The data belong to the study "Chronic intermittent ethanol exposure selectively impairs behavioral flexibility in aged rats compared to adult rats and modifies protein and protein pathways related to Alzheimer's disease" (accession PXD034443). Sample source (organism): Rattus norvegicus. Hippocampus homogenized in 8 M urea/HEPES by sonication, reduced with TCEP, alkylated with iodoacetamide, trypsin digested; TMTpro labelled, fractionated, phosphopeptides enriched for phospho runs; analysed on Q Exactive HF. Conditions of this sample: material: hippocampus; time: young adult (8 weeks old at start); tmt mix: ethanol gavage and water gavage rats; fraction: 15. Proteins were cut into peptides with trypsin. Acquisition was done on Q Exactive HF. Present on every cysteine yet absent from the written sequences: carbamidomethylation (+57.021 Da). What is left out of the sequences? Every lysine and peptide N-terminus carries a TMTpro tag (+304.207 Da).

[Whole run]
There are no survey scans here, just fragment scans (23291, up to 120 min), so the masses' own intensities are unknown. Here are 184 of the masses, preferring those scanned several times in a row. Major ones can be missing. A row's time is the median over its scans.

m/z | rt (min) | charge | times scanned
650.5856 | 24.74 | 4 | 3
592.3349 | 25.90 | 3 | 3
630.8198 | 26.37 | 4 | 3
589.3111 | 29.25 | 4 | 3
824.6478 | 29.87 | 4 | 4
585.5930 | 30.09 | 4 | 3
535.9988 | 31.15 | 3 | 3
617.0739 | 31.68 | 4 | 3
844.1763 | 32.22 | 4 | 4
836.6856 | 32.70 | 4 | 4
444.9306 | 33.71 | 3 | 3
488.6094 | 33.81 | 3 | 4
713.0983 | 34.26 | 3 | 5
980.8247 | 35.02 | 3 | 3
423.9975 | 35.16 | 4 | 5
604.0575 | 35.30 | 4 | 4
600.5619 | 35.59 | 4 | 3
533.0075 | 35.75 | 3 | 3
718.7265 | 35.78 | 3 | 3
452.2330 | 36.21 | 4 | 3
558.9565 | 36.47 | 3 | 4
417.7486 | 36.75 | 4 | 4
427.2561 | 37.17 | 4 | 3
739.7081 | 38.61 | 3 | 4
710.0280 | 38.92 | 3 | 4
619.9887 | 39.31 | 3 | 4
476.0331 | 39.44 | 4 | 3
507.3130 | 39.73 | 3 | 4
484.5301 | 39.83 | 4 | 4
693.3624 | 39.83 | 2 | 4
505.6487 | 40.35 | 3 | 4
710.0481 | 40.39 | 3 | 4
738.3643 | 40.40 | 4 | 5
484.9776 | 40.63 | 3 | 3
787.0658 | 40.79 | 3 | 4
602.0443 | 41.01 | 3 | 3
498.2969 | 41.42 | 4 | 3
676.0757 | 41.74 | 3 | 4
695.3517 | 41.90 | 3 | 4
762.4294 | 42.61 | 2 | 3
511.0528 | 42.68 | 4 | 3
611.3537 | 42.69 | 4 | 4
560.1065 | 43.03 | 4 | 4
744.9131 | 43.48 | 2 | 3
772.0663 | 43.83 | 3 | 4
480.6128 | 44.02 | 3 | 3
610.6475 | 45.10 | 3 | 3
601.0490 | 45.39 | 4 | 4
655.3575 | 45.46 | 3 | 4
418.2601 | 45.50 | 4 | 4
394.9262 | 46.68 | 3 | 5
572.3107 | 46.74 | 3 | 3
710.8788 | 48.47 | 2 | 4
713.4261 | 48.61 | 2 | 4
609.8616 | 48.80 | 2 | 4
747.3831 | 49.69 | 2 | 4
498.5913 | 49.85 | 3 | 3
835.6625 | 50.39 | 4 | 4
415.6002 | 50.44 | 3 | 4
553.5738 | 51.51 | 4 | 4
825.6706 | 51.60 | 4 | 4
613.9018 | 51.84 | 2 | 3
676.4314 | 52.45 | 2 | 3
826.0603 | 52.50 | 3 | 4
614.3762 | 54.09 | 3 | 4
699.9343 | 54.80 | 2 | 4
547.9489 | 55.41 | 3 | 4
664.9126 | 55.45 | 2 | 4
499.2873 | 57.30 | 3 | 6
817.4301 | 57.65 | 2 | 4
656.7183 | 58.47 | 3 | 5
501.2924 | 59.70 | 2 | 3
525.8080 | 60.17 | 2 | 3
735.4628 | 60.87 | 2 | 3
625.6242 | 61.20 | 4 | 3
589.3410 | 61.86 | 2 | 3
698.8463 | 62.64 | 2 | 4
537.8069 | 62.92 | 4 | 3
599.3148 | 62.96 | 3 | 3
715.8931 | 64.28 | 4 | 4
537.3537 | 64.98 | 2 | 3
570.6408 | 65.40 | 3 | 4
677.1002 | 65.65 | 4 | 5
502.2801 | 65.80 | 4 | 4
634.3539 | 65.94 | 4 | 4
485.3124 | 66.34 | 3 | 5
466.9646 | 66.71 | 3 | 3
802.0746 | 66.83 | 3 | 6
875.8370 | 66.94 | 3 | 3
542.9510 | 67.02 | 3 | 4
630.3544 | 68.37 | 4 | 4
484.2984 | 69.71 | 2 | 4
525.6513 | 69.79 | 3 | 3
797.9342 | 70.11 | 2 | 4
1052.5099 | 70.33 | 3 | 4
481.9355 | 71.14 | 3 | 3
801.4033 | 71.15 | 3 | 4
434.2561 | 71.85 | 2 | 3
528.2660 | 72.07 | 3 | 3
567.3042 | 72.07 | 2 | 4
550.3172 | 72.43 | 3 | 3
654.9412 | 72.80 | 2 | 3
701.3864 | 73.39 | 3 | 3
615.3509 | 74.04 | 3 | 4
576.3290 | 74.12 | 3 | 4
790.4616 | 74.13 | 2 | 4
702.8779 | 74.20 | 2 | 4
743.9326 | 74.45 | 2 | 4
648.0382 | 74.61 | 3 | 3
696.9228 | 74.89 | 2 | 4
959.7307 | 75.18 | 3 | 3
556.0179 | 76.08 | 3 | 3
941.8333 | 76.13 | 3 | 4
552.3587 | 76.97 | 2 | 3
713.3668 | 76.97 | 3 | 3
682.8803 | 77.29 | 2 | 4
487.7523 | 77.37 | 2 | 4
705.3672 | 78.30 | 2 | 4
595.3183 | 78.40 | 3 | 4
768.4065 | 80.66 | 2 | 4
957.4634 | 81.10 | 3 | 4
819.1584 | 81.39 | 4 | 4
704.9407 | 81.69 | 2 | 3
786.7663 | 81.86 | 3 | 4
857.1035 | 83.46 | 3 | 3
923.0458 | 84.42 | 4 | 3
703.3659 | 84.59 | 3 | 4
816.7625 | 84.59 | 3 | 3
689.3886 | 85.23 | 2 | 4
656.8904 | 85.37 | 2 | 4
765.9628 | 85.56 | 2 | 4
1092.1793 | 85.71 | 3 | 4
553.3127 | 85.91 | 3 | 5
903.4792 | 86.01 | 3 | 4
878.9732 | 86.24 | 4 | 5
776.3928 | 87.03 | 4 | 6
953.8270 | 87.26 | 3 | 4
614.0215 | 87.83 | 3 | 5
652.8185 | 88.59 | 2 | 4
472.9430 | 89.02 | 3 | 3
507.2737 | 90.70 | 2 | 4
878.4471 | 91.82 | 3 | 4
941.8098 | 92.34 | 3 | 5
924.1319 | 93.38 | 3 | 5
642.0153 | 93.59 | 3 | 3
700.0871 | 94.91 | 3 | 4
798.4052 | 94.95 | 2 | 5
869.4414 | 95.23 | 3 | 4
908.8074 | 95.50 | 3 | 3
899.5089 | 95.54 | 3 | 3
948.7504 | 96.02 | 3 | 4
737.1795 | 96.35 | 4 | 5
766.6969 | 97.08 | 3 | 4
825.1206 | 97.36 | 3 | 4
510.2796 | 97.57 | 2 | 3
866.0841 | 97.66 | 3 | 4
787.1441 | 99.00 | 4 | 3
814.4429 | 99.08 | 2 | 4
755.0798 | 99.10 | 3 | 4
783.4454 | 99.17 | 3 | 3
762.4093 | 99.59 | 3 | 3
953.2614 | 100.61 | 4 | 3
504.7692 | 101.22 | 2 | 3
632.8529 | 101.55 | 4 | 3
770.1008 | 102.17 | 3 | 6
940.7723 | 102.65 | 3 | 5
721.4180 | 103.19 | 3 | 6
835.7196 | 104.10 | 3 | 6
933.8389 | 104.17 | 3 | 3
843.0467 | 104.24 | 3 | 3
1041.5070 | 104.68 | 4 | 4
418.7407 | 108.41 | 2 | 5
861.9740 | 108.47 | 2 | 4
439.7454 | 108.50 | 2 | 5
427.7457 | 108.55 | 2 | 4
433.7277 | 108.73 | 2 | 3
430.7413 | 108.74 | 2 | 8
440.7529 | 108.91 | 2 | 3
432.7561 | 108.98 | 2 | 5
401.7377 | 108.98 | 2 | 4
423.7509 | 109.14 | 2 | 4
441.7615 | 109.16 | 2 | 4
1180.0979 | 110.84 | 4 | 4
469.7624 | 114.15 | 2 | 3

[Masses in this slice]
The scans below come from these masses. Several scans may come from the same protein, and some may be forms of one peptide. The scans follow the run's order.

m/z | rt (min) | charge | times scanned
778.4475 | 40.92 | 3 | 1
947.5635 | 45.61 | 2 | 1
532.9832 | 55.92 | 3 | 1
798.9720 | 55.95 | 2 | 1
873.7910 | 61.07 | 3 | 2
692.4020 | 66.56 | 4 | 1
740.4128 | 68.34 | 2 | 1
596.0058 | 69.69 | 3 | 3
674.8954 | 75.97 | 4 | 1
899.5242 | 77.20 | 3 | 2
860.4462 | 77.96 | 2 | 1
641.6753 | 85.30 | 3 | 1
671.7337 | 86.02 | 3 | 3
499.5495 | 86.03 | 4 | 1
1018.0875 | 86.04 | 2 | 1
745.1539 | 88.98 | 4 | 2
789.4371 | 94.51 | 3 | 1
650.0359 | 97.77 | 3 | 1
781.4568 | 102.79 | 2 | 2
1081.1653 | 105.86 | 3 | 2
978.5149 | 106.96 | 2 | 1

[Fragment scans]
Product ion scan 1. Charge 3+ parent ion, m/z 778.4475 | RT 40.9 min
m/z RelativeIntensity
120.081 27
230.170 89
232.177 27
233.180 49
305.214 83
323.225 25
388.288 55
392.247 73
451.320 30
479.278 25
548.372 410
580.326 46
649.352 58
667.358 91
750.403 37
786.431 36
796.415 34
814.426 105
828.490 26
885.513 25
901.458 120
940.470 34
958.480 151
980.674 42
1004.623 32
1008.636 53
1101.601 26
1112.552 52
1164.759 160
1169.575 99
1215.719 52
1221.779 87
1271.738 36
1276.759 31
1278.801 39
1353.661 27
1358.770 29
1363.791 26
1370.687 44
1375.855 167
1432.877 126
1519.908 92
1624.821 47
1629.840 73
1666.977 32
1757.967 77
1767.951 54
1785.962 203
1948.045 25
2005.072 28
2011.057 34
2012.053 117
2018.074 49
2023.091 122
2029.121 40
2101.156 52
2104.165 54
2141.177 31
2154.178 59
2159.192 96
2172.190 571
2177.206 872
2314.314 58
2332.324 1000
Rank 1: SSTSFSGPGGPSKPK
Match probability: 0.99
Protein: Tether containing UBX domain for GLUT4 (Aspscr1, A6HLH6)
Annotated peaks: y1 (451.32) | y2 (548.37) | y3 (980.67) | y5 (1164.76) | y6 (1221.78) | y7 (1278.80) | y8 (1375.86) | y9 (1432.88) | y10 (1519.91) | y11 (1666.98) | b1 (392.25) | b2 (479.28) | b3 (580.33) | b4 (667.36) | b5 (814.43) | b6 (901.46) | b7 (958.48) | b9 (1112.55) | b10 (1169.58) | b12 (1353.66) | b13 (1785.96) | b4-H2O (649.35) | b5-H2O (796.42) | b7-H2O (940.47) | b13-H2O (1767.95) | a5 (786.43) | a13 (1757.97) | PGGPSK internal (828.49) | imm. F (120.08) | cleaved tag (305.21)

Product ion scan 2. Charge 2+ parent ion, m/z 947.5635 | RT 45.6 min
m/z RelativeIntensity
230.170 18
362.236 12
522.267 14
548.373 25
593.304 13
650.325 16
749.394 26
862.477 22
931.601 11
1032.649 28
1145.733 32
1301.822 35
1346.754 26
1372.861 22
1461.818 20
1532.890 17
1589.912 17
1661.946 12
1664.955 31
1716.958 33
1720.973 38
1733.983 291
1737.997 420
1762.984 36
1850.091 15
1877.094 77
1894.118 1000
Rank 1: GCAGVITLNRPK
Match probability: 0.90
Protein: 3-hydroxyisobutyryl-CoA hydrolase, mitochondrial (Hibch, Q5XIE6)
Annotated peaks: y2 (548.37) | y5 (931.60) | y6 (1032.65) | y7 (1145.73) | y9 (1301.82) | y10 (1372.86) | y11 (1532.89) | b1 (362.24) | b2 (522.27) | b3 (593.30) | b4 (650.33) | b5 (749.39) | b6 (862.48) | b10 (1346.75) | prec (1894.12)

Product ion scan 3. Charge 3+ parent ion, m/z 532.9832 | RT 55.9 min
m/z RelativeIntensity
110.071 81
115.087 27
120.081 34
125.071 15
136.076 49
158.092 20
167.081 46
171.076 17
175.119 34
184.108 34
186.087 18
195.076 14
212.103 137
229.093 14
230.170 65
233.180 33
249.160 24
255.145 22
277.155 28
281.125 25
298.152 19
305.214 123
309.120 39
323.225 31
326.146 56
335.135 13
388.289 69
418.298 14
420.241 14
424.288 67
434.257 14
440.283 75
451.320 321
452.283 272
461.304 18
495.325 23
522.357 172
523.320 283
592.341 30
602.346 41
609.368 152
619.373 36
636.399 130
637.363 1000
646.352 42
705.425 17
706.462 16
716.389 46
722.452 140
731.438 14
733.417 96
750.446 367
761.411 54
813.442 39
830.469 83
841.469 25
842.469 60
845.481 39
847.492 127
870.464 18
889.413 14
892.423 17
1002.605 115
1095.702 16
Rank 1: FANLPNNAK
Match probability: 0.99
Protein: Tether containing UBX domain for GLUT4 (Aspscr1, A6HLH6)
Annotated peaks: y1 (451.32) | y2 (522.36) | y3 (636.40) | b1 (452.28) | b2 (523.32) | b3 (637.36) | b4 (750.45) | b5 (847.49) | y3-NH3 (619.37) | b4-NH3 (733.42) | b5-NH3 (830.47) | a1 (424.29) | a2 (495.33) | a3 (609.37) | a4 (722.45) | AN-CO internal (158.09) | PN-CO internal (184.11) | AN internal (186.09) | PN internal (212.10) | NN internal (229.09) | PNN internal (326.15) | imm. F (120.08) | cleaved tag (305.21)

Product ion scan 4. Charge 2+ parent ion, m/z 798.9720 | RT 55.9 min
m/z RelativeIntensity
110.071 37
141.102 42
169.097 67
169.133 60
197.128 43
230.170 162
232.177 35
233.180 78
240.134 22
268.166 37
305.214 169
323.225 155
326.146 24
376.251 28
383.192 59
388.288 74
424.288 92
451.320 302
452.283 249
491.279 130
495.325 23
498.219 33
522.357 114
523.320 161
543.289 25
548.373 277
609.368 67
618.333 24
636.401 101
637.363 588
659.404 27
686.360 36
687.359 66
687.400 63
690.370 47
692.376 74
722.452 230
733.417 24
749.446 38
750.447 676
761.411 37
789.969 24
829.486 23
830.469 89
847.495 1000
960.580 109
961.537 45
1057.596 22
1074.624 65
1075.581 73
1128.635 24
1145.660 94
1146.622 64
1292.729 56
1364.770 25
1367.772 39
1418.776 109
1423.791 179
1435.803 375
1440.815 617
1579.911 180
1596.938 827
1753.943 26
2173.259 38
The same neutral mass as scan 3, at another charge and at about the same time. Recurring here: that scan's b1, b2, b3, b4, b5, y1, y2 and y3.
Rank 1: FANLPNNAK
Match probability: 0.99
Protein: Tether containing UBX domain for GLUT4 (Aspscr1, A6HLH6)
Annotated peaks: y1 (451.32) | y2 (522.36) | y3 (636.40) | y6 (960.58) | y7 (1074.62) | y8 (1145.66) | b1 (452.28) | b2 (523.32) | b3 (637.36) | b4 (750.45) | b5 (847.50) | b6 (961.54) | b7 (1075.58) | b8 (1146.62) | y7-NH3 (1057.60) | b4-NH3 (733.42) | b5-H2O (829.49) | b5-NH3 (830.47) | a1 (424.29) | a2 (495.33) | a3 (609.37) | a4 (722.45) | prec-H2O^2+ (789.97) | prec (1596.94) | PNN internal (326.15) | cleaved tag (305.21)

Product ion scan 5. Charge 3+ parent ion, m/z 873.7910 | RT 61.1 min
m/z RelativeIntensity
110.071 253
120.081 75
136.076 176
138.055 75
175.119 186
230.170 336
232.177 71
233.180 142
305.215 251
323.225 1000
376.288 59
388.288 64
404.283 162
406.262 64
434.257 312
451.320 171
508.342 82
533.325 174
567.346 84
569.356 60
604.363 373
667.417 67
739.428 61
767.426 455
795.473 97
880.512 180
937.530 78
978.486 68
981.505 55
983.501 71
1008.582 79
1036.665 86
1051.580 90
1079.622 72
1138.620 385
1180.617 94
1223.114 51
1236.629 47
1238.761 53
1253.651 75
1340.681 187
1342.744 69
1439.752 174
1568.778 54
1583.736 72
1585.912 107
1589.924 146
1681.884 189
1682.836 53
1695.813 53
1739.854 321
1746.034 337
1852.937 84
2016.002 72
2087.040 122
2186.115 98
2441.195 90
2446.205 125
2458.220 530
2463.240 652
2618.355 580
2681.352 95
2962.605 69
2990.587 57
Rank 1: EVAYLGNEVSDEECLKR
Match probability: 0.99
Protein: N-acylneuraminate cytidylyltransferase (Cmas, P69060)
Annotated peaks: y1 (175.12) | y6 (1138.62) | y7 (1253.65) | y8 (1340.68) | y9 (1439.75) | y10 (1568.78) | y11 (1682.84) | y13 (1852.94) | y14 (2016.00) | y15 (2087.04) | y16 (2186.12) | b1 (434.26) | b2 (533.33) | b3 (604.36) | b4 (767.43) | b5 (880.51) | b6 (937.53) | b7 (1051.58) | b8 (1180.62) | y7-NH3 (1236.63) | a1 (406.26) | a4 (739.43) | imm. Y (136.08) | cleaved tag (305.22)

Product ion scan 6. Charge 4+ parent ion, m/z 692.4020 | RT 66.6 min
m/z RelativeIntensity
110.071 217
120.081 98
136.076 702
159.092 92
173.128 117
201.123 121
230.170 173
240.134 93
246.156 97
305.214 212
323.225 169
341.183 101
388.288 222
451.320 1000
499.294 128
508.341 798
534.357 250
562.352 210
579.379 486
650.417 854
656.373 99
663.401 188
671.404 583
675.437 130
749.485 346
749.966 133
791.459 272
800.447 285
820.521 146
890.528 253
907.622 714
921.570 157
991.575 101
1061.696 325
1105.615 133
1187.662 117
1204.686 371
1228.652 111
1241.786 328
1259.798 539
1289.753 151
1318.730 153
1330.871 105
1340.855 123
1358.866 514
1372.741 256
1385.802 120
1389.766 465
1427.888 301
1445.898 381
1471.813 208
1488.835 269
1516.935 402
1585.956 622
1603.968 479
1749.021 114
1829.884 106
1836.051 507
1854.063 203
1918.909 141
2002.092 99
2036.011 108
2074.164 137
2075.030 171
Rank 1: GKLPGPTVSASYSLEYGK
Match probability: 0.99
Protein: Adenine phosphoribosyltransferase (Aprt, P36972)
Annotated peaks: y1 (451.32) | y2 (508.34) | y3 (671.40) | y4 (800.45) | b3 (907.62) | b5 (1061.70) | b7 (1259.80) | b8 (1358.87) | b9 (1445.90) | b10 (1516.94) | b11 (1603.97) | b13 (1854.06) | b7-H2O (1241.79) | b8-H2O (1340.86) | b9-H2O (1427.89) | b10-H2O^2+ (749.97) | b11-H2O (1585.96) | b12-H2O (1749.02) | b13-H2O (1836.05) | a8 (1330.87) | TV-CO internal (173.13) | TV internal (201.12) | imm. Y (136.08) | cleaved tag (305.21)

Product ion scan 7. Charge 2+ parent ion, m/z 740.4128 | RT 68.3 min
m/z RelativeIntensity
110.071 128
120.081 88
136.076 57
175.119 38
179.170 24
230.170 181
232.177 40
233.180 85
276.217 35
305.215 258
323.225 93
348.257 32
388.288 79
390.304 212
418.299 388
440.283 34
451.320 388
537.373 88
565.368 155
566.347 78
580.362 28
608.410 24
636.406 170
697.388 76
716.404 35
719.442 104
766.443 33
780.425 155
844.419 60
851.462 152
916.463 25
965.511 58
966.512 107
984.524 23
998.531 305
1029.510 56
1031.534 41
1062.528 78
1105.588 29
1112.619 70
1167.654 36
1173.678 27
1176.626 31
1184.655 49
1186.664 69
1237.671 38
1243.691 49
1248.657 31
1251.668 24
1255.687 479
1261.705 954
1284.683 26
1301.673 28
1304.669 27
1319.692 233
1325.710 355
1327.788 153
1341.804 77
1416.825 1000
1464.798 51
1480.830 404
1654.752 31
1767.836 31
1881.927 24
Rank 1: IFAM[+15.9949]MDK
Match probability: 0.98
Protein: Neuronal calcium sensor 1 (Ncs1, P62168)
Annotated peaks: y1 (451.32) | y2 (566.35) | y3 (697.39) | y4 (844.42) | y6 (1062.53) | b1 (418.30) | b2 (565.37) | b3 (636.41) | b6 (1029.51) | y4-CH4SO (780.43) | y5-CH4SO (851.46) | y6-CH4SO (998.53) | b4-CH4SO (719.44) | b6-CH4SO (965.51) | a1 (390.30) | a2 (537.37) | a3 (608.41) | imm. F (120.08) | cleaved tag (305.22)

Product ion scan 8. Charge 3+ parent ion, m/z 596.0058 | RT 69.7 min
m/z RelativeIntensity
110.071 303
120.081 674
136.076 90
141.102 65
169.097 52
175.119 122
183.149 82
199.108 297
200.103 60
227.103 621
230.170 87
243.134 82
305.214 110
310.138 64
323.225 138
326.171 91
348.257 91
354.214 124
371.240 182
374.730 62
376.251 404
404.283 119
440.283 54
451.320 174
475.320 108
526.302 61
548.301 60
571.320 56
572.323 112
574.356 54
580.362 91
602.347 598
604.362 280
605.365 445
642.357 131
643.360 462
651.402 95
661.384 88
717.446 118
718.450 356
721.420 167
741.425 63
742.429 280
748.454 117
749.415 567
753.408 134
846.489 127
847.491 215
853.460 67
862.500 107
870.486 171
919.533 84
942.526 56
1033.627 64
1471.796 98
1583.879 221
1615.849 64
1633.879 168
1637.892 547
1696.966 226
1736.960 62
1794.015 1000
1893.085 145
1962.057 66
Rank 1: VAELEAQVAAEPVR
Match probability: 0.90
Protein: Homer protein homolog 3 (Homer3, Q9Z2X5)
Annotated peaks: y1 (175.12) | y3 (371.24) | y5 (571.32) | y6 (642.36) | y7 (741.43) | b1 (404.28) | b2 (475.32) | b3 (604.36) | b4 (717.45) | b5 (846.49) | y3-NH3 (354.21) | cleaved tag (305.21)

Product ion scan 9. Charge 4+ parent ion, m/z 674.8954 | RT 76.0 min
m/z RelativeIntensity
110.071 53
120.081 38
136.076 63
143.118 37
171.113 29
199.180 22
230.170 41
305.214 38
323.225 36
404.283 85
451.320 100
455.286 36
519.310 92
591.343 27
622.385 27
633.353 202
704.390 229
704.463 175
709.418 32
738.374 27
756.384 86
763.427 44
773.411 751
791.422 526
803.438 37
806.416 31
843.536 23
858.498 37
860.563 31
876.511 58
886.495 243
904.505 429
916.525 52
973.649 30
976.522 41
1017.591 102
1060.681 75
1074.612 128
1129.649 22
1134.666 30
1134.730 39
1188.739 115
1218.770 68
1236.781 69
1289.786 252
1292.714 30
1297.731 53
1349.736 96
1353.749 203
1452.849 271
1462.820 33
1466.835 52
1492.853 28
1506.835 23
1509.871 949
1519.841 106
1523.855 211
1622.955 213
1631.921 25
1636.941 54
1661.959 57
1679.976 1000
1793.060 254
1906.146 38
Rank 1: VN[+0.9840]NASLIGLGYTQSLRPGVK
Match probability: 0.95
Protein: Non-selective voltage-gated ion channel VDAC3 (Vdac3, Q9R1Z0)
Annotated peaks: y1 (451.32) | y4 (704.46) | y5 (860.56) | y6 (973.65) | y7 (1060.68) | y8 (1188.74) | y9 (1289.79) | y10 (1452.85) | y11 (1509.87) | y12 (1622.96) | y13 (1679.98) | y14 (1793.06) | y15 (1906.15) | b1 (404.28) | b2 (519.31) | b3 (633.35) | b4 (704.39) | b5 (791.42) | b6 (904.51) | b7 (1017.59) | b8 (1074.61) | y5-NH3 (843.54) | y11-NH3 (1492.85) | y13-H2O (1661.96) | b5-H2O (773.41) | b6-H2O (886.50) | a5 (763.43) | a6 (876.51) | IG-CO internal (143.12) | IG internal (171.11) | imm. Y (136.08) | cleaved tag (305.21)

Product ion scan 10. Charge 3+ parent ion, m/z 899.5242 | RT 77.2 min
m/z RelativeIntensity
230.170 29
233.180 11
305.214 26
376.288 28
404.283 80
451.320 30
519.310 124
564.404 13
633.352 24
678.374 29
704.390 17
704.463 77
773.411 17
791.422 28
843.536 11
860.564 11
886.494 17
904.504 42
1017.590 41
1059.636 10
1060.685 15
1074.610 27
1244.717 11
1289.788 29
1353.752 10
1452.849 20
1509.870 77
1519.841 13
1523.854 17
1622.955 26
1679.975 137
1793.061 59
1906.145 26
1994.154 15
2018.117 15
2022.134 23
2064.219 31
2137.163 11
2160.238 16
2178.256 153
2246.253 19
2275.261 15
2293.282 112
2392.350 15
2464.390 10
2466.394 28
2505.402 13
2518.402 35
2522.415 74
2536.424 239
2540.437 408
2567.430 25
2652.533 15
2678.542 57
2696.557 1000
Same neutral mass as scan 9, at another charge. Recurring here: scan 9's y7, y9, y10, y11, y12, y13, y14 and y15.
Rank 1: VN[+0.9840]NASLIGLGYTQSLRPGVK
Match probability: 0.98
Protein: Non-selective voltage-gated ion channel VDAC3 (Vdac3, Q9R1Z0)
Annotated peaks: y1 (451.32) | y4 (704.46) | y5 (860.56) | y7 (1060.69) | y9 (1289.79) | y10 (1452.85) | y11 (1509.87) | y12 (1622.96) | y13 (1679.98) | y14 (1793.06) | y15 (1906.15) | y17 (2064.22) | y18 (2178.26) | y19 (2293.28) | b1 (404.28) | b2 (519.31) | b3 (633.35) | b4 (704.39) | b5 (791.42) | b6 (904.50) | b7 (1017.59) | b8 (1074.61) | b10 (1244.72) | b19 (2246.25) | y5-NH3 (843.54) | y18-H2O (2160.24) | y19-H2O (2275.26) | b5-H2O (773.41) | b6-H2O (886.49) | a1 (376.29) | prec (2696.56) | cleaved tag (305.21)

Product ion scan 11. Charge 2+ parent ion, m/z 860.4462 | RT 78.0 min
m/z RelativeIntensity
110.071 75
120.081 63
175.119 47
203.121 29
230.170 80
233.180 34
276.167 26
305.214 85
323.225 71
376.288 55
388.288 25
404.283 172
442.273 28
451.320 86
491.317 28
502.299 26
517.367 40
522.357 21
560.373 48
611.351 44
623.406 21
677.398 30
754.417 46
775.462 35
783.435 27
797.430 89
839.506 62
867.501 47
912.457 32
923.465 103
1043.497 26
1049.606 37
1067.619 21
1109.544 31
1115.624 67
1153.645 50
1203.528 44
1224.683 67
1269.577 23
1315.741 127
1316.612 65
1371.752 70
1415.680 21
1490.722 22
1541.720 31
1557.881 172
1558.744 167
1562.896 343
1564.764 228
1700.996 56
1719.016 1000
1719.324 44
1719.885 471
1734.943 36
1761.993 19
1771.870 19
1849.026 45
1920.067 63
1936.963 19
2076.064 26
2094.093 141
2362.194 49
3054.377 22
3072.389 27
Rank 1: VLCMDWCK
Match probability: 0.99
Protein: Guanine nucleotide-binding protein subunit beta-5 (Gnb5, P62882)
Annotated peaks: y1 (451.32) | y2 (611.35) | y3 (797.43) | y4 (912.46) | y5 (1043.50) | y6 (1203.53) | y7 (1316.61) | b1 (404.28) | b2 (517.37) | b3 (677.40) | b5 (923.47) | b6 (1109.54) | b7 (1269.58) | a1 (376.29) | prec (1719.89) | cleaved tag (305.21)

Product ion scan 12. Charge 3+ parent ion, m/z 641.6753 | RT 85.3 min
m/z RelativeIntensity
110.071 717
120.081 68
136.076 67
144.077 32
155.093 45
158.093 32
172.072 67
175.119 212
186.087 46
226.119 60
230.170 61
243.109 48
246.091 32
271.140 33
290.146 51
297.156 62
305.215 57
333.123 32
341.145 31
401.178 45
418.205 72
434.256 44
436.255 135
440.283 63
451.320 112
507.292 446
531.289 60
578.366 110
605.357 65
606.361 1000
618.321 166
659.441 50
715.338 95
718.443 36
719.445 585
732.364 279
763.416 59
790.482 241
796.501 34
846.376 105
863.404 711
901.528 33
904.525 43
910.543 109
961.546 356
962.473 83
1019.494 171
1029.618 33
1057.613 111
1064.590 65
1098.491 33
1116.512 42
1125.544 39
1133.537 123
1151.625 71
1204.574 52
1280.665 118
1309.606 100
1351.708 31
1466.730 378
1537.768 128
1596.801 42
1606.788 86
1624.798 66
Rank 1: MAVLANGVMNSLQDR
Match probability: 0.99
Protein: ADP-ribosylation factor GTPase-activating protein 2 (Arfgap2, Q3MID3)
Annotated peaks: y1 (175.12) | y2 (290.15) | y3 (418.21) | y4 (531.29) | y5 (618.32) | y6 (732.36) | y7 (863.40) | y8 (962.47) | y9 (1019.49) | y10 (1133.54) | y11 (1204.57) | b1 (436.26) | b2 (507.29) | b3 (606.36) | b4 (719.45) | b5 (790.48) | b6 (904.53) | b7 (961.55) | y1-NH3 (158.09) | y3-NH3 (401.18) | y6-NH3 (715.34) | y7-NH3 (846.38) | y10-NH3 (1116.51) | a3 (578.37) | NG-CO internal (144.08) | NG internal (172.07) | AN internal (186.09) | ANG internal (243.11) | MN internal (246.09) | NGV internal (271.14) | MNS internal (333.12) | cleaved tag (305.22)

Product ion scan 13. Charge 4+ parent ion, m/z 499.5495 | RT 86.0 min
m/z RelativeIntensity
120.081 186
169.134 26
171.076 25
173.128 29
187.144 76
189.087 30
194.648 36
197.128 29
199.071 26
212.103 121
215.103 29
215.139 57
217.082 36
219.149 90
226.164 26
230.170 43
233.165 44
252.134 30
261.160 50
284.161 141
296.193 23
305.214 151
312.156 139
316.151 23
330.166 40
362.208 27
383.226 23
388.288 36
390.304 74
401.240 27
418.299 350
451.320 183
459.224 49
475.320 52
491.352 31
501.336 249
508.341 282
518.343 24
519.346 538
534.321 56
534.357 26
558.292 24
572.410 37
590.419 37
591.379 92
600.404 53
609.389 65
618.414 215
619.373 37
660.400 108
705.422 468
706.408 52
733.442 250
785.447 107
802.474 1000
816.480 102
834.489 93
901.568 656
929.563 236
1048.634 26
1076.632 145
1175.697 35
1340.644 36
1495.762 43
Rank 1: LTVDTIFVPNT[-18.0106]GK
Match probability: 0.85
Protein: Non-selective voltage-gated ion channel VDAC3 (Vdac3, Q9R1Z0)
Annotated peaks: y1 (451.32) | y1^2+ (226.16) | y2 (508.34) | y3 (591.38) | y3^2+ (296.19) | y4 (705.42) | y5 (802.47) | b1 (418.30) | b2 (519.35) | b3 (618.41) | b4 (733.44) | b5 (834.49) | y5-NH3 (785.45) | b2-H2O (501.34) | b3-H2O (600.40) | b5-H2O (816.48) | b6-H2O (929.56) | b7-H2O (1076.63) | b8-H2O (1175.70) | a1 (390.30) | a2 (491.35) | a3 (590.42) | VP-CO internal (169.13) | TI-CO internal (187.14) | DT-CO internal (189.09) | VP internal (197.13) | DT-H2O internal (199.07) | PN internal (212.10) | VD internal (215.10) | TI internal (215.14) | DT internal (217.08) | IF-CO internal (233.17) | IF internal (261.16) | DTI-H2O internal (312.16) | TVD internal (316.15) | DTI internal (330.17) | TIF internal (362.21) | imm. F (120.08) | cleaved tag (305.21)

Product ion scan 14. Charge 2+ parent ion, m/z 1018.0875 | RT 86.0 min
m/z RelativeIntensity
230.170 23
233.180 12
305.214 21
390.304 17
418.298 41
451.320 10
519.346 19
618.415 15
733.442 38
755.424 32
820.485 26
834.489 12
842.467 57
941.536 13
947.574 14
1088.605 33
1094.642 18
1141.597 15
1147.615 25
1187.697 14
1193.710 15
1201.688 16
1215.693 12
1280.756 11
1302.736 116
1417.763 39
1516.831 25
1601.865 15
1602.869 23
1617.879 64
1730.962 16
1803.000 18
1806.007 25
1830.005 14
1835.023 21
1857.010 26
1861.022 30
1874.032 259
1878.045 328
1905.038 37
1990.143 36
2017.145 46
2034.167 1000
Rank 1: not identified

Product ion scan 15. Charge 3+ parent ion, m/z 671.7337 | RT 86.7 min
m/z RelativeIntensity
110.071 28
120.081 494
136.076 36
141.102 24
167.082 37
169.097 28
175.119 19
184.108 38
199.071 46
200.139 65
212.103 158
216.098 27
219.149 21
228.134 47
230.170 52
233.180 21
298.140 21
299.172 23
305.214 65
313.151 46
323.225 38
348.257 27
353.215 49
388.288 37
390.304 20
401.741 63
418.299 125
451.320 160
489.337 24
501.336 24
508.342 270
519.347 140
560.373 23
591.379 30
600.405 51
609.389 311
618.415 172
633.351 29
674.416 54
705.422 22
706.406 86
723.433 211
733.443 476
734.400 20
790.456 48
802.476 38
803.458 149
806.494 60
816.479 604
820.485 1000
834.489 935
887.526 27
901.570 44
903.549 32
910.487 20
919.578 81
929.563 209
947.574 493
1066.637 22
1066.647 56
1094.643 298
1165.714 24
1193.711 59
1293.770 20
Against scan 13, the neutral mass is about 18.01 Da heavier. Shared peaks include that scan's b1, b2, b3, b4, b5, y1 and y2. Shifted by that mass: scan 13's y3 to 609.39, y4 to 723.43, y5 to 820.49.
Rank 1: LTVDTIFVPNTGK
Match probability: 0.99
Protein: Non-selective voltage-gated ion channel VDAC3 (Vdac3, Q9R1Z0)
Annotated peaks: y1 (451.32) | y2 (508.34) | y3 (609.39) | y4 (723.43) | y5 (820.49) | b1 (418.30) | b2 (519.35) | b3 (618.42) | b4 (733.44) | b5 (834.49) | b6 (947.57) | b7 (1094.64) | b8 (1193.71) | y3-H2O (591.38) | y4-H2O (705.42) | y4-NH3 (706.41) | y4-H2O^2+ (353.22) | y5-H2O (802.48) | y5-NH3 (803.46) | y5-H2O^2+ (401.74) | b2-H2O (501.34) | b3-H2O (600.41) | b5-H2O (816.48) | b6-H2O (929.56) | a1 (390.30) | a5 (806.49) | a6 (919.58) | a7 (1066.65) | a8 (1165.71) | PN-CO internal (184.11) | PN internal (212.10) | NT internal (216.10) | PNT internal (313.15) | imm. F (120.08) | cleaved tag (305.21)

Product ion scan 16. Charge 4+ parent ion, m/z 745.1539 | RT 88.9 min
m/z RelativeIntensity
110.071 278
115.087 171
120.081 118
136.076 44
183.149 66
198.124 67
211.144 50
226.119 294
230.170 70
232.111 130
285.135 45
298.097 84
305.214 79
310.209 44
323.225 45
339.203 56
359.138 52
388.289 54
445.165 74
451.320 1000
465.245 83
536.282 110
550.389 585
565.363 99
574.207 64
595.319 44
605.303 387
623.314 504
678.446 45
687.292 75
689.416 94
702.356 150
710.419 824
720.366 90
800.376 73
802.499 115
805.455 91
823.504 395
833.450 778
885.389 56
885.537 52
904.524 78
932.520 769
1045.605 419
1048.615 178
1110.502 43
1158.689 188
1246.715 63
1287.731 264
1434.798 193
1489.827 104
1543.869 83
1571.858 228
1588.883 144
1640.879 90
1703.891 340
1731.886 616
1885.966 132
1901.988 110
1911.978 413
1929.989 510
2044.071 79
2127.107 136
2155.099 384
Rank 1: CASPLVLLEFHCPTPQICVK
Match probability: 0.99
Protein: Choline transporter-like protein 2 (Slc44a2, B4F795)
Annotated peaks: y1 (451.32) | y2 (550.39) | y3 (710.42) | y4 (823.50) | y6 (1048.62) | y8 (1246.72) | b1 (465.25) | b2 (536.28) | b3 (623.31) | b4 (720.37) | b5 (833.45) | b6 (932.52) | b7 (1045.61) | b8 (1158.69) | b9 (1287.73) | b10 (1434.80) | b11 (1571.86) | b12 (1731.89) | b14 (1929.99) | b16 (2155.10) | b3-H2O (605.30) | b4-H2O (702.36) | b14-H2O (1911.98) | a3 (595.32) | a5 (805.46) | a6 (904.52) | a11 (1543.87) | a12 (1703.89) | a14 (1901.99) | a16 (2127.11) | PL-CO internal (183.15) | PQ-CO internal (198.12) | PL internal (211.14) | PQ internal (226.12) | FH internal (285.14) | HC internal (298.10) | PQI internal (339.20) | CPT internal (359.14) | FHC internal (445.17) | EFHC internal (574.21) | imm. H (110.07) | imm. F (120.08) | cleaved tag (305.21)

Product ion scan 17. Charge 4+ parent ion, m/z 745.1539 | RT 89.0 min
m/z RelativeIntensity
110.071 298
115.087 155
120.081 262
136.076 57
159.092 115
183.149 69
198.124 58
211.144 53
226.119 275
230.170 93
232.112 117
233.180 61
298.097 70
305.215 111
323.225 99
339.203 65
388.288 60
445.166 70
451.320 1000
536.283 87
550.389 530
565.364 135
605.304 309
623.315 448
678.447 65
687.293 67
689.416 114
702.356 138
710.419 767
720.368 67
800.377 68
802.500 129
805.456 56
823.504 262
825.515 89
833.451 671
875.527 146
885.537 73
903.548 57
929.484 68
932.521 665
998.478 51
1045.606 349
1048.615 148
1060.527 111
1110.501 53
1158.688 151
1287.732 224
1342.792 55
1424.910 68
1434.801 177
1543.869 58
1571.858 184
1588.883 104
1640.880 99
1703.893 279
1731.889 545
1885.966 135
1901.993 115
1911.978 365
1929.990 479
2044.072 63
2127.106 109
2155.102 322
The same precursor as scan 16 and at about the same time. Recurring here: scan 16's b12, b14, b16, y1, y2, y3, y4 and y6.
Rank 1: CASPLVLLEFHCPTPQICVK
Match probability: 0.99
Protein: Choline transporter-like protein 2 (Slc44a2, B4F795)
Annotated peaks: y1 (451.32) | y2 (550.39) | y3 (710.42) | y4 (823.50) | y6 (1048.62) | b2 (536.28) | b3 (623.32) | b4 (720.37) | b5 (833.45) | b6 (932.52) | b7 (1045.61) | b8 (1158.69) | b9 (1287.73) | b10 (1434.80) | b11 (1571.86) | b12 (1731.89) | b14 (1929.99) | b16 (2155.10) | b3-H2O (605.30) | b4-H2O (702.36) | b14-H2O (1911.98) | a5 (805.46) | a11 (1543.87) | a12 (1703.89) | a14 (1901.99) | a16 (2127.11) | PL-CO internal (183.15) | PQ-CO internal (198.12) | PL internal (211.14) | PQ internal (226.12) | HC internal (298.10) | PQI internal (339.20) | FHC internal (445.17) | imm. H (110.07) | imm. F (120.08) | cleaved tag (305.22)

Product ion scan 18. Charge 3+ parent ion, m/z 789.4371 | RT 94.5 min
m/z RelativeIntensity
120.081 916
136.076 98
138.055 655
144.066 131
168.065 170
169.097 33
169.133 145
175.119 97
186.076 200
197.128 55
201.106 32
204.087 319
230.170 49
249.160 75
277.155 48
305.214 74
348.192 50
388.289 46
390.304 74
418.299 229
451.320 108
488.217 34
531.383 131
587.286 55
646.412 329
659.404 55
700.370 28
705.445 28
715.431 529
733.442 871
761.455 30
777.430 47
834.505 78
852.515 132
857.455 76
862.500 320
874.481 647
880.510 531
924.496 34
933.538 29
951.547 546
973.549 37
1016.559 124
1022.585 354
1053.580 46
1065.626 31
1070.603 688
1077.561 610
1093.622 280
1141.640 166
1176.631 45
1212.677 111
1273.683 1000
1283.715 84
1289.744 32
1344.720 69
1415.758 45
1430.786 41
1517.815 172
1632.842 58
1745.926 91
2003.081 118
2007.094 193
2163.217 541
Rank 1: ILDSFAAAPVPMSTAVLR + O-linked sugar of composition HexNAc1 (+203.079 Da) (site open)
Match probability: 0.90
Protein: Protein SON (Son, F1MAQ7)
Annotated peaks: y1 (175.12) | y7 (777.43) | y8 (874.48) | y9 (973.55) | y10 (1070.60) | y11 (1141.64) | y12 (1212.68) | y13 (1283.72) | y14 (1430.79) | y16 (1632.84) | y17 (1745.93) | b1 (418.30) | b2 (531.38) | b3 (646.41) | b4 (733.44) | b5 (880.51) | b6 (951.55) | b7 (1022.59) | b8 (1093.62) | b10 (1289.74) | y8-NH3 (857.46) | y10-NH3 (1053.58) | b4-H2O (715.43) | b5-H2O (862.50) | b6-H2O (933.54) | a1 (390.30) | a4 (705.45) | a5 (852.52) | a8 (1065.63) | HexNAc fragment (138.06) | HexNAc fragment (144.07) | HexNAc-2H2O (168.07) | HexNAc-H2O (186.08) | HexNAc (204.09) | Y0 (2163.22) | AP internal (169.10) | PV-CO internal (169.13) | PV internal (197.13) | PMSTA internal (488.22) | PMSTAV internal (587.29) | imm. F (120.08) | cleaved tag (305.21)

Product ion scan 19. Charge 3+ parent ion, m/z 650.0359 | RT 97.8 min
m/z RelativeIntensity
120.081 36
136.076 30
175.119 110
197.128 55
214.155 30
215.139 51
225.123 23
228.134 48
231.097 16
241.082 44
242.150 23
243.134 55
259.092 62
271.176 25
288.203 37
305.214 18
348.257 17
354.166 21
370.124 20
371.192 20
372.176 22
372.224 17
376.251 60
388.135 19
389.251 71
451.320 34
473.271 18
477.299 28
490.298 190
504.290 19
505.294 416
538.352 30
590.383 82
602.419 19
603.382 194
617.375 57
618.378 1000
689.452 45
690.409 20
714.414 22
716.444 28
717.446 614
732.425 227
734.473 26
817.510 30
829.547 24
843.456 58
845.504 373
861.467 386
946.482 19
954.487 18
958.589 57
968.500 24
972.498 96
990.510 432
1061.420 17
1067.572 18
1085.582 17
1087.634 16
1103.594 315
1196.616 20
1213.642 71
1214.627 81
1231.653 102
Rank 1: AELVQLEEEITTLR
Match probability: 0.99
Protein: TPD52 like 1 (Tpd52l1, A0A8I6G8U7)
Annotated peaks: y1 (175.12) | y2 (288.20) | y3 (389.25) | y4 (490.30) | y5 (603.38) | y6 (732.43) | y7 (861.47) | y8 (990.51) | y9 (1103.59) | y10 (1231.65) | b1 (376.25) | b2 (505.29) | b3 (618.38) | b4 (717.45) | b5 (845.50) | b6 (958.59) | b7 (1087.63) | y2-NH3 (271.18) | y3-NH3 (372.22) | y4-NH3 (473.27) | y6-H2O (714.41) | y7-H2O (843.46) | y8-H2O (972.50) | y9-H2O (1085.58) | y10-H2O (1213.64) | y10-NH3 (1214.63) | a1 (348.26) | a2 (477.30) | a3 (590.38) | a4 (689.45) | a5 (817.51) | IT-H2O internal (197.13) | QL-CO internal (214.16) | IT internal (215.14) | EL-H2O internal (225.12) | VQ internal (228.13) | EE-CO internal (231.10) | EE-H2O internal (241.08) | QL internal (242.15) | EL internal (243.13) | EE internal (259.09) | LEE-H2O internal (354.17) | EEE-H2O internal (370.12) | QLE internal (371.19) | LEE internal (372.18) | EEE internal (388.14) | cleaved tag (305.21)

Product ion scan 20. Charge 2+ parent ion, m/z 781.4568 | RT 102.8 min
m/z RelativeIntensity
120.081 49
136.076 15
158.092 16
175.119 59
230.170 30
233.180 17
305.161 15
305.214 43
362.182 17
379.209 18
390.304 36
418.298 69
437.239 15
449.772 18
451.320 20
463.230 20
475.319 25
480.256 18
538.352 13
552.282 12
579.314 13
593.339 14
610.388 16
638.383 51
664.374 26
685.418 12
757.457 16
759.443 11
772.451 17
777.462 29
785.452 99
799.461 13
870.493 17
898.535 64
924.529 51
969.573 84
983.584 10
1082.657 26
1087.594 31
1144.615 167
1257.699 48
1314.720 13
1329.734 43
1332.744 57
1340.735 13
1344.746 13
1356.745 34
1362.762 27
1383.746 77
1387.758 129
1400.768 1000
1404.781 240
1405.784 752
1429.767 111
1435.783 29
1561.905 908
Rank 1: LGYFLALTGFR
Match probability: 0.99
Protein: 3-hydroxyisobutyryl-CoA hydrolase, mitochondrial (Hibch, Q5XIE6)
Annotated peaks: y1 (175.12) | y3 (379.21) | y4 (480.26) | y5 (593.34) | y6 (664.37) | y7 (777.46) | y8 (924.53) | y9 (1087.59) | y10 (1144.62) | b1 (418.30) | b2 (475.32) | b3 (638.38) | b4 (785.45) | b5 (898.54) | b6 (969.57) | b7 (1082.66) | y1-NH3 (158.09) | y2-NH3 (305.16) | y3-NH3 (362.18) | y4-NH3 (463.23) | y7-H2O (759.44) | a1 (390.30) | a3 (610.39) | a4 (757.46) | prec-H2O^2+ (772.45) | prec (1561.91) | imm. F (120.08) | imm. Y (136.08) | cleaved tag (305.21)

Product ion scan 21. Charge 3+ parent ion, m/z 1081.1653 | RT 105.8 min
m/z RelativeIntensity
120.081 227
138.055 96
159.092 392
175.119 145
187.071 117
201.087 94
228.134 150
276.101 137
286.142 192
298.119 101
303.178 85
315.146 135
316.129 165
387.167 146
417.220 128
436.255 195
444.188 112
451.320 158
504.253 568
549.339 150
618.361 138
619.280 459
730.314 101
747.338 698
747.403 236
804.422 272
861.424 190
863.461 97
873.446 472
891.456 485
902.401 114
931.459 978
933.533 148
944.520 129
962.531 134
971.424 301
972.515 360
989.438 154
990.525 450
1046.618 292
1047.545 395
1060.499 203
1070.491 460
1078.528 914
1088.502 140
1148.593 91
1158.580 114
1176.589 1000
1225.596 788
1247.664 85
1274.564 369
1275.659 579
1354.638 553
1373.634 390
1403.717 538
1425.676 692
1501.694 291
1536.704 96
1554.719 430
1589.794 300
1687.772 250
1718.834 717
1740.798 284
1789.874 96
Rank 1: MLS[+79.9663]EGSVGEVQWEAEFFALQDSNQR
Match probability: 0.99
Protein: Homer protein homolog 3 (Homer3, Q9Z2X5)
Annotated peaks: y1 (175.12) | y2 (303.18) | y3 (417.22) | y4 (504.25) | y5 (619.28) | y6 (747.34) | y8 (931.46) | y9 (1078.53) | y10 (1225.60) | y11 (1354.64) | y12 (1425.68) | y13 (1554.72) | y14 (1740.80) | b1 (436.26) | b2 (549.34) | b5 (902.40) | b6 (989.44) | b7 (1088.50) | b9 (1274.56) | b10 (1373.63) | b11 (1501.69) | b12 (1687.77) | y6-NH3 (730.31) | y13-H2O (1536.70) | b3-H3PO4 (618.36) | b4-H3PO4 (747.40) | b5-H3PO4 (804.42) | b6-H3PO4 (891.46) | b6-H2O (971.42) | b7-H3PO4 (990.53) | b7-H2O (1070.49) | b8-H3PO4 (1047.55) | b9-H3PO4 (1176.59) | b10-H3PO4 (1275.66) | b11-H3PO4 (1403.72) | b12-H3PO4 (1589.79) | b13-H3PO4 (1718.83) | b14-H3PO4 (1789.87) | EG internal (187.07) | EA internal (201.09) | VQ internal (228.13) | WE-H2O internal (298.12) | QW internal (315.15) | WE internal (316.13) | WEA internal (387.17) | QWE internal (444.19) | imm. F (120.08) | imm. W (159.09)

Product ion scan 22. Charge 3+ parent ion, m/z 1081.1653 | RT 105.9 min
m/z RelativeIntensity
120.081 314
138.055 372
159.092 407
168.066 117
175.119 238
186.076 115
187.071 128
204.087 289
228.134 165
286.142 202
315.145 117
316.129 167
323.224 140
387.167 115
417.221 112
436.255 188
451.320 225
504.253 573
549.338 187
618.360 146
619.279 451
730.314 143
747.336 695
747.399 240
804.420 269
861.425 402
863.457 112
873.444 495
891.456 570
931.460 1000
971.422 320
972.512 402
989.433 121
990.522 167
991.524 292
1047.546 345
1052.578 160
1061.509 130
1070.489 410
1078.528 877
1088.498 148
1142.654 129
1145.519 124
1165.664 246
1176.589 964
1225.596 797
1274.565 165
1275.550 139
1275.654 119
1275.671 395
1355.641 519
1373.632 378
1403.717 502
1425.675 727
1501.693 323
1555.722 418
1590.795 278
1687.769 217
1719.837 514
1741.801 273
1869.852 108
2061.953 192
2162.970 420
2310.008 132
The same precursor as scan 21 and at about the same time. The peaks in common include that scan's y3, y4, y5, y6, y8, y9, y10 and y12.
Rank 1: MLS[+79.9663]EGSVGEVQWEAEFFALQDSNQR
Match probability: 0.98
Protein: Homer protein homolog 3 (Homer3, Q9Z2X5)
Annotated peaks: y1 (175.12) | y3 (417.22) | y4 (504.25) | y5 (619.28) | y6 (747.34) | y8 (931.46) | y9 (1078.53) | y10 (1225.60) | y12 (1425.68) | b1 (436.26) | b2 (549.34) | b6 (989.43) | b7 (1088.50) | b8 (1145.52) | b9 (1274.57) | b10 (1373.63) | b11 (1501.69) | b12 (1687.77) | y6-NH3 (730.31) | y9-NH3 (1061.51) | b3-H3PO4 (618.36) | b4-H3PO4 (747.40) | b5-H3PO4 (804.42) | b6-H3PO4 (891.46) | b6-H2O (971.42) | b7-H3PO4 (990.52) | b7-H2O (1070.49) | b8-H3PO4 (1047.55) | b9-H3PO4 (1176.59) | b10-H3PO4 (1275.65) | b11-H3PO4 (1403.72) | b14-H2O (1869.85) | EG internal (187.07) | VQ internal (228.13) | VGE internal (286.14) | QW internal (315.15) | WE internal (316.13) | WEA internal (387.17) | imm. F (120.08) | imm. W (159.09)

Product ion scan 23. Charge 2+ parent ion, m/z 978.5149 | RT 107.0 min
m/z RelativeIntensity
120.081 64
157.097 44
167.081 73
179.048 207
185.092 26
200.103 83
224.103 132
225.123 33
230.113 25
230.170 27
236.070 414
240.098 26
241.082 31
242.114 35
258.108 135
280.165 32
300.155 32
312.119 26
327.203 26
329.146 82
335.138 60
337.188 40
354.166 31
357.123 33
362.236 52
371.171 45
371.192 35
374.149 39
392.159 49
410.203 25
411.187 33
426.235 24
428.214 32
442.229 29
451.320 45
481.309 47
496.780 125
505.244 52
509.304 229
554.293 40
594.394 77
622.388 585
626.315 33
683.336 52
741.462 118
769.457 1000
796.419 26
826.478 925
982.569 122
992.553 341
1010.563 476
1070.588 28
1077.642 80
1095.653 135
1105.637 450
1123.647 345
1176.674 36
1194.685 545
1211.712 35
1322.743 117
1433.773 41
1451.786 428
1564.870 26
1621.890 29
Rank 1: GFLFGPSLAQELGVGC
Match probability: 0.99
Protein: Adenine phosphoribosyltransferase (Aprt, P36972)
Annotated peaks: y1 (179.05) | y2 (236.07) | y3 (335.14) | y4 (392.16) | y5 (505.24) | b1 (362.24) | b2 (509.30) | b3 (622.39) | b4 (769.46) | b5 (826.48) | b7 (1010.56) | b8 (1123.65) | b9 (1194.69) | b10 (1322.74) | b11 (1451.79) | b12 (1564.87) | b13 (1621.89) | y4-H2O (374.15) | b7-H2O (992.55) | b8-H2O (1105.64) | b9-H2O (1176.67) | b11-H2O (1433.77) | a2 (481.31) | a3 (594.39) | a4 (741.46) | a7 (982.57) | a8 (1095.65) | GV internal (157.10) | PS-H2O internal (167.08) | PS internal (185.09) | AQ internal (200.10) | GPS-H2O internal (224.10) | QE-CO internal (230.11) | QE-H2O internal (240.10) | GPS internal (242.11) | QE internal (258.11) | ELG internal (300.16) | LGVG internal (327.20) | AQE internal (329.15) | QEL internal (371.19) | QELG internal (428.21) | LAQE internal (442.23) | PSLAQE internal (626.32) | imm. F (120.08)

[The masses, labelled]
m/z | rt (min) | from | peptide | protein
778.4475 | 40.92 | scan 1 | SSTSFSGPGGPSKPK | Aspscr1
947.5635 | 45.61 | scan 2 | GCAGVITLNRPK | Hibch
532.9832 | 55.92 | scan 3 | FANLPNNAK | Aspscr1
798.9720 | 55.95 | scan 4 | FANLPNNAK | Aspscr1
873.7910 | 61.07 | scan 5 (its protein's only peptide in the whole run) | EVAYLGNEVSDEECLKR | Cmas (rests on one peptide)
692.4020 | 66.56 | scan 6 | GKLPGPTVSASYSLEYGK | Aprt
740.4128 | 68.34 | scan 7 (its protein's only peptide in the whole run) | IFAM[+15.9949]MDK | Ncs1 (rests on one peptide)
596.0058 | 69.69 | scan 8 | VAELEAQVAAEPVR | Homer3
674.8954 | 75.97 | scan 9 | VN[+0.9840]NASLIGLGYTQSLRPGVK | Vdac3
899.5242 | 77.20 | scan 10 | VN[+0.9840]NASLIGLGYTQSLRPGVK | Vdac3
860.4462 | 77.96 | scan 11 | VLCMDWCK | Gnb5
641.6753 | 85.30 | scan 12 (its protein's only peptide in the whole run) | MAVLANGVMNSLQDR | Arfgap2 (rests on one peptide)
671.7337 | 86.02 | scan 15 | LTVDTIFVPNTGK | Vdac3
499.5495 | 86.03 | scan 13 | LTVDTIFVPNT[-18.0106]GK | Vdac3
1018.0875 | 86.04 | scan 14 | unknown | -
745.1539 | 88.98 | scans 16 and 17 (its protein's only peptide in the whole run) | CASPLVLLEFHCPTPQICVK | Slc44a2 (rests on one peptide)
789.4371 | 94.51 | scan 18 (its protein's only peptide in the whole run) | ILDSFAAAPVPMSTAVLR plus O-linked sugar of composition HexNAc1 (+203.079 Da), site not determined | Son (rests on one peptide)
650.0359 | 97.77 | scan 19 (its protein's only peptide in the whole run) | AELVQLEEEITTLR | Tpd52l1 (rests on one peptide)
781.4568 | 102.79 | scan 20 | LGYFLALTGFR | Hibch
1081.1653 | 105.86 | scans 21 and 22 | MLS[+79.9663]EGSVGEVQWEAEFFALQDSNQR | Homer3
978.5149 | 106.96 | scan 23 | GFLFGPSLAQELGVGC | Aprt

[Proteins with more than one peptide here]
- Scans 1, 3 and 4: 2 peptides of Tether containing UBX domain for GLUT4 (Aspscr1, A6HLH6). These scans cover residues 67-75 and 285-299 of its 575 residues.
- Scans 2 and 20: 2 peptides of 3-hydroxyisobutyryl-CoA hydrolase, mitochondrial (Hibch, Q5XIE6). These scans cover residues 43-54 and 190-200 of its 385 residues.
- Scans 6 and 23: 2 peptides of Adenine phosphoribosyltransferase (Aprt, P36972). These scans cover residues 68-83 and 90-107 of its 180 residues.
- Scans 8, 21 and 22: 2 peptides of Homer protein homolog 3 (Homer3, Q9Z2X5). These scans cover residues 173-197 and 230-243 of its 358 residues.
- Scans 9, 10, 13 and 15: 2 peptides of Non-selective voltage-gated ion channel VDAC3 (Vdac3, Q9R1Z0). These scans cover residues 97-109 and 237-256 of its 283 residues.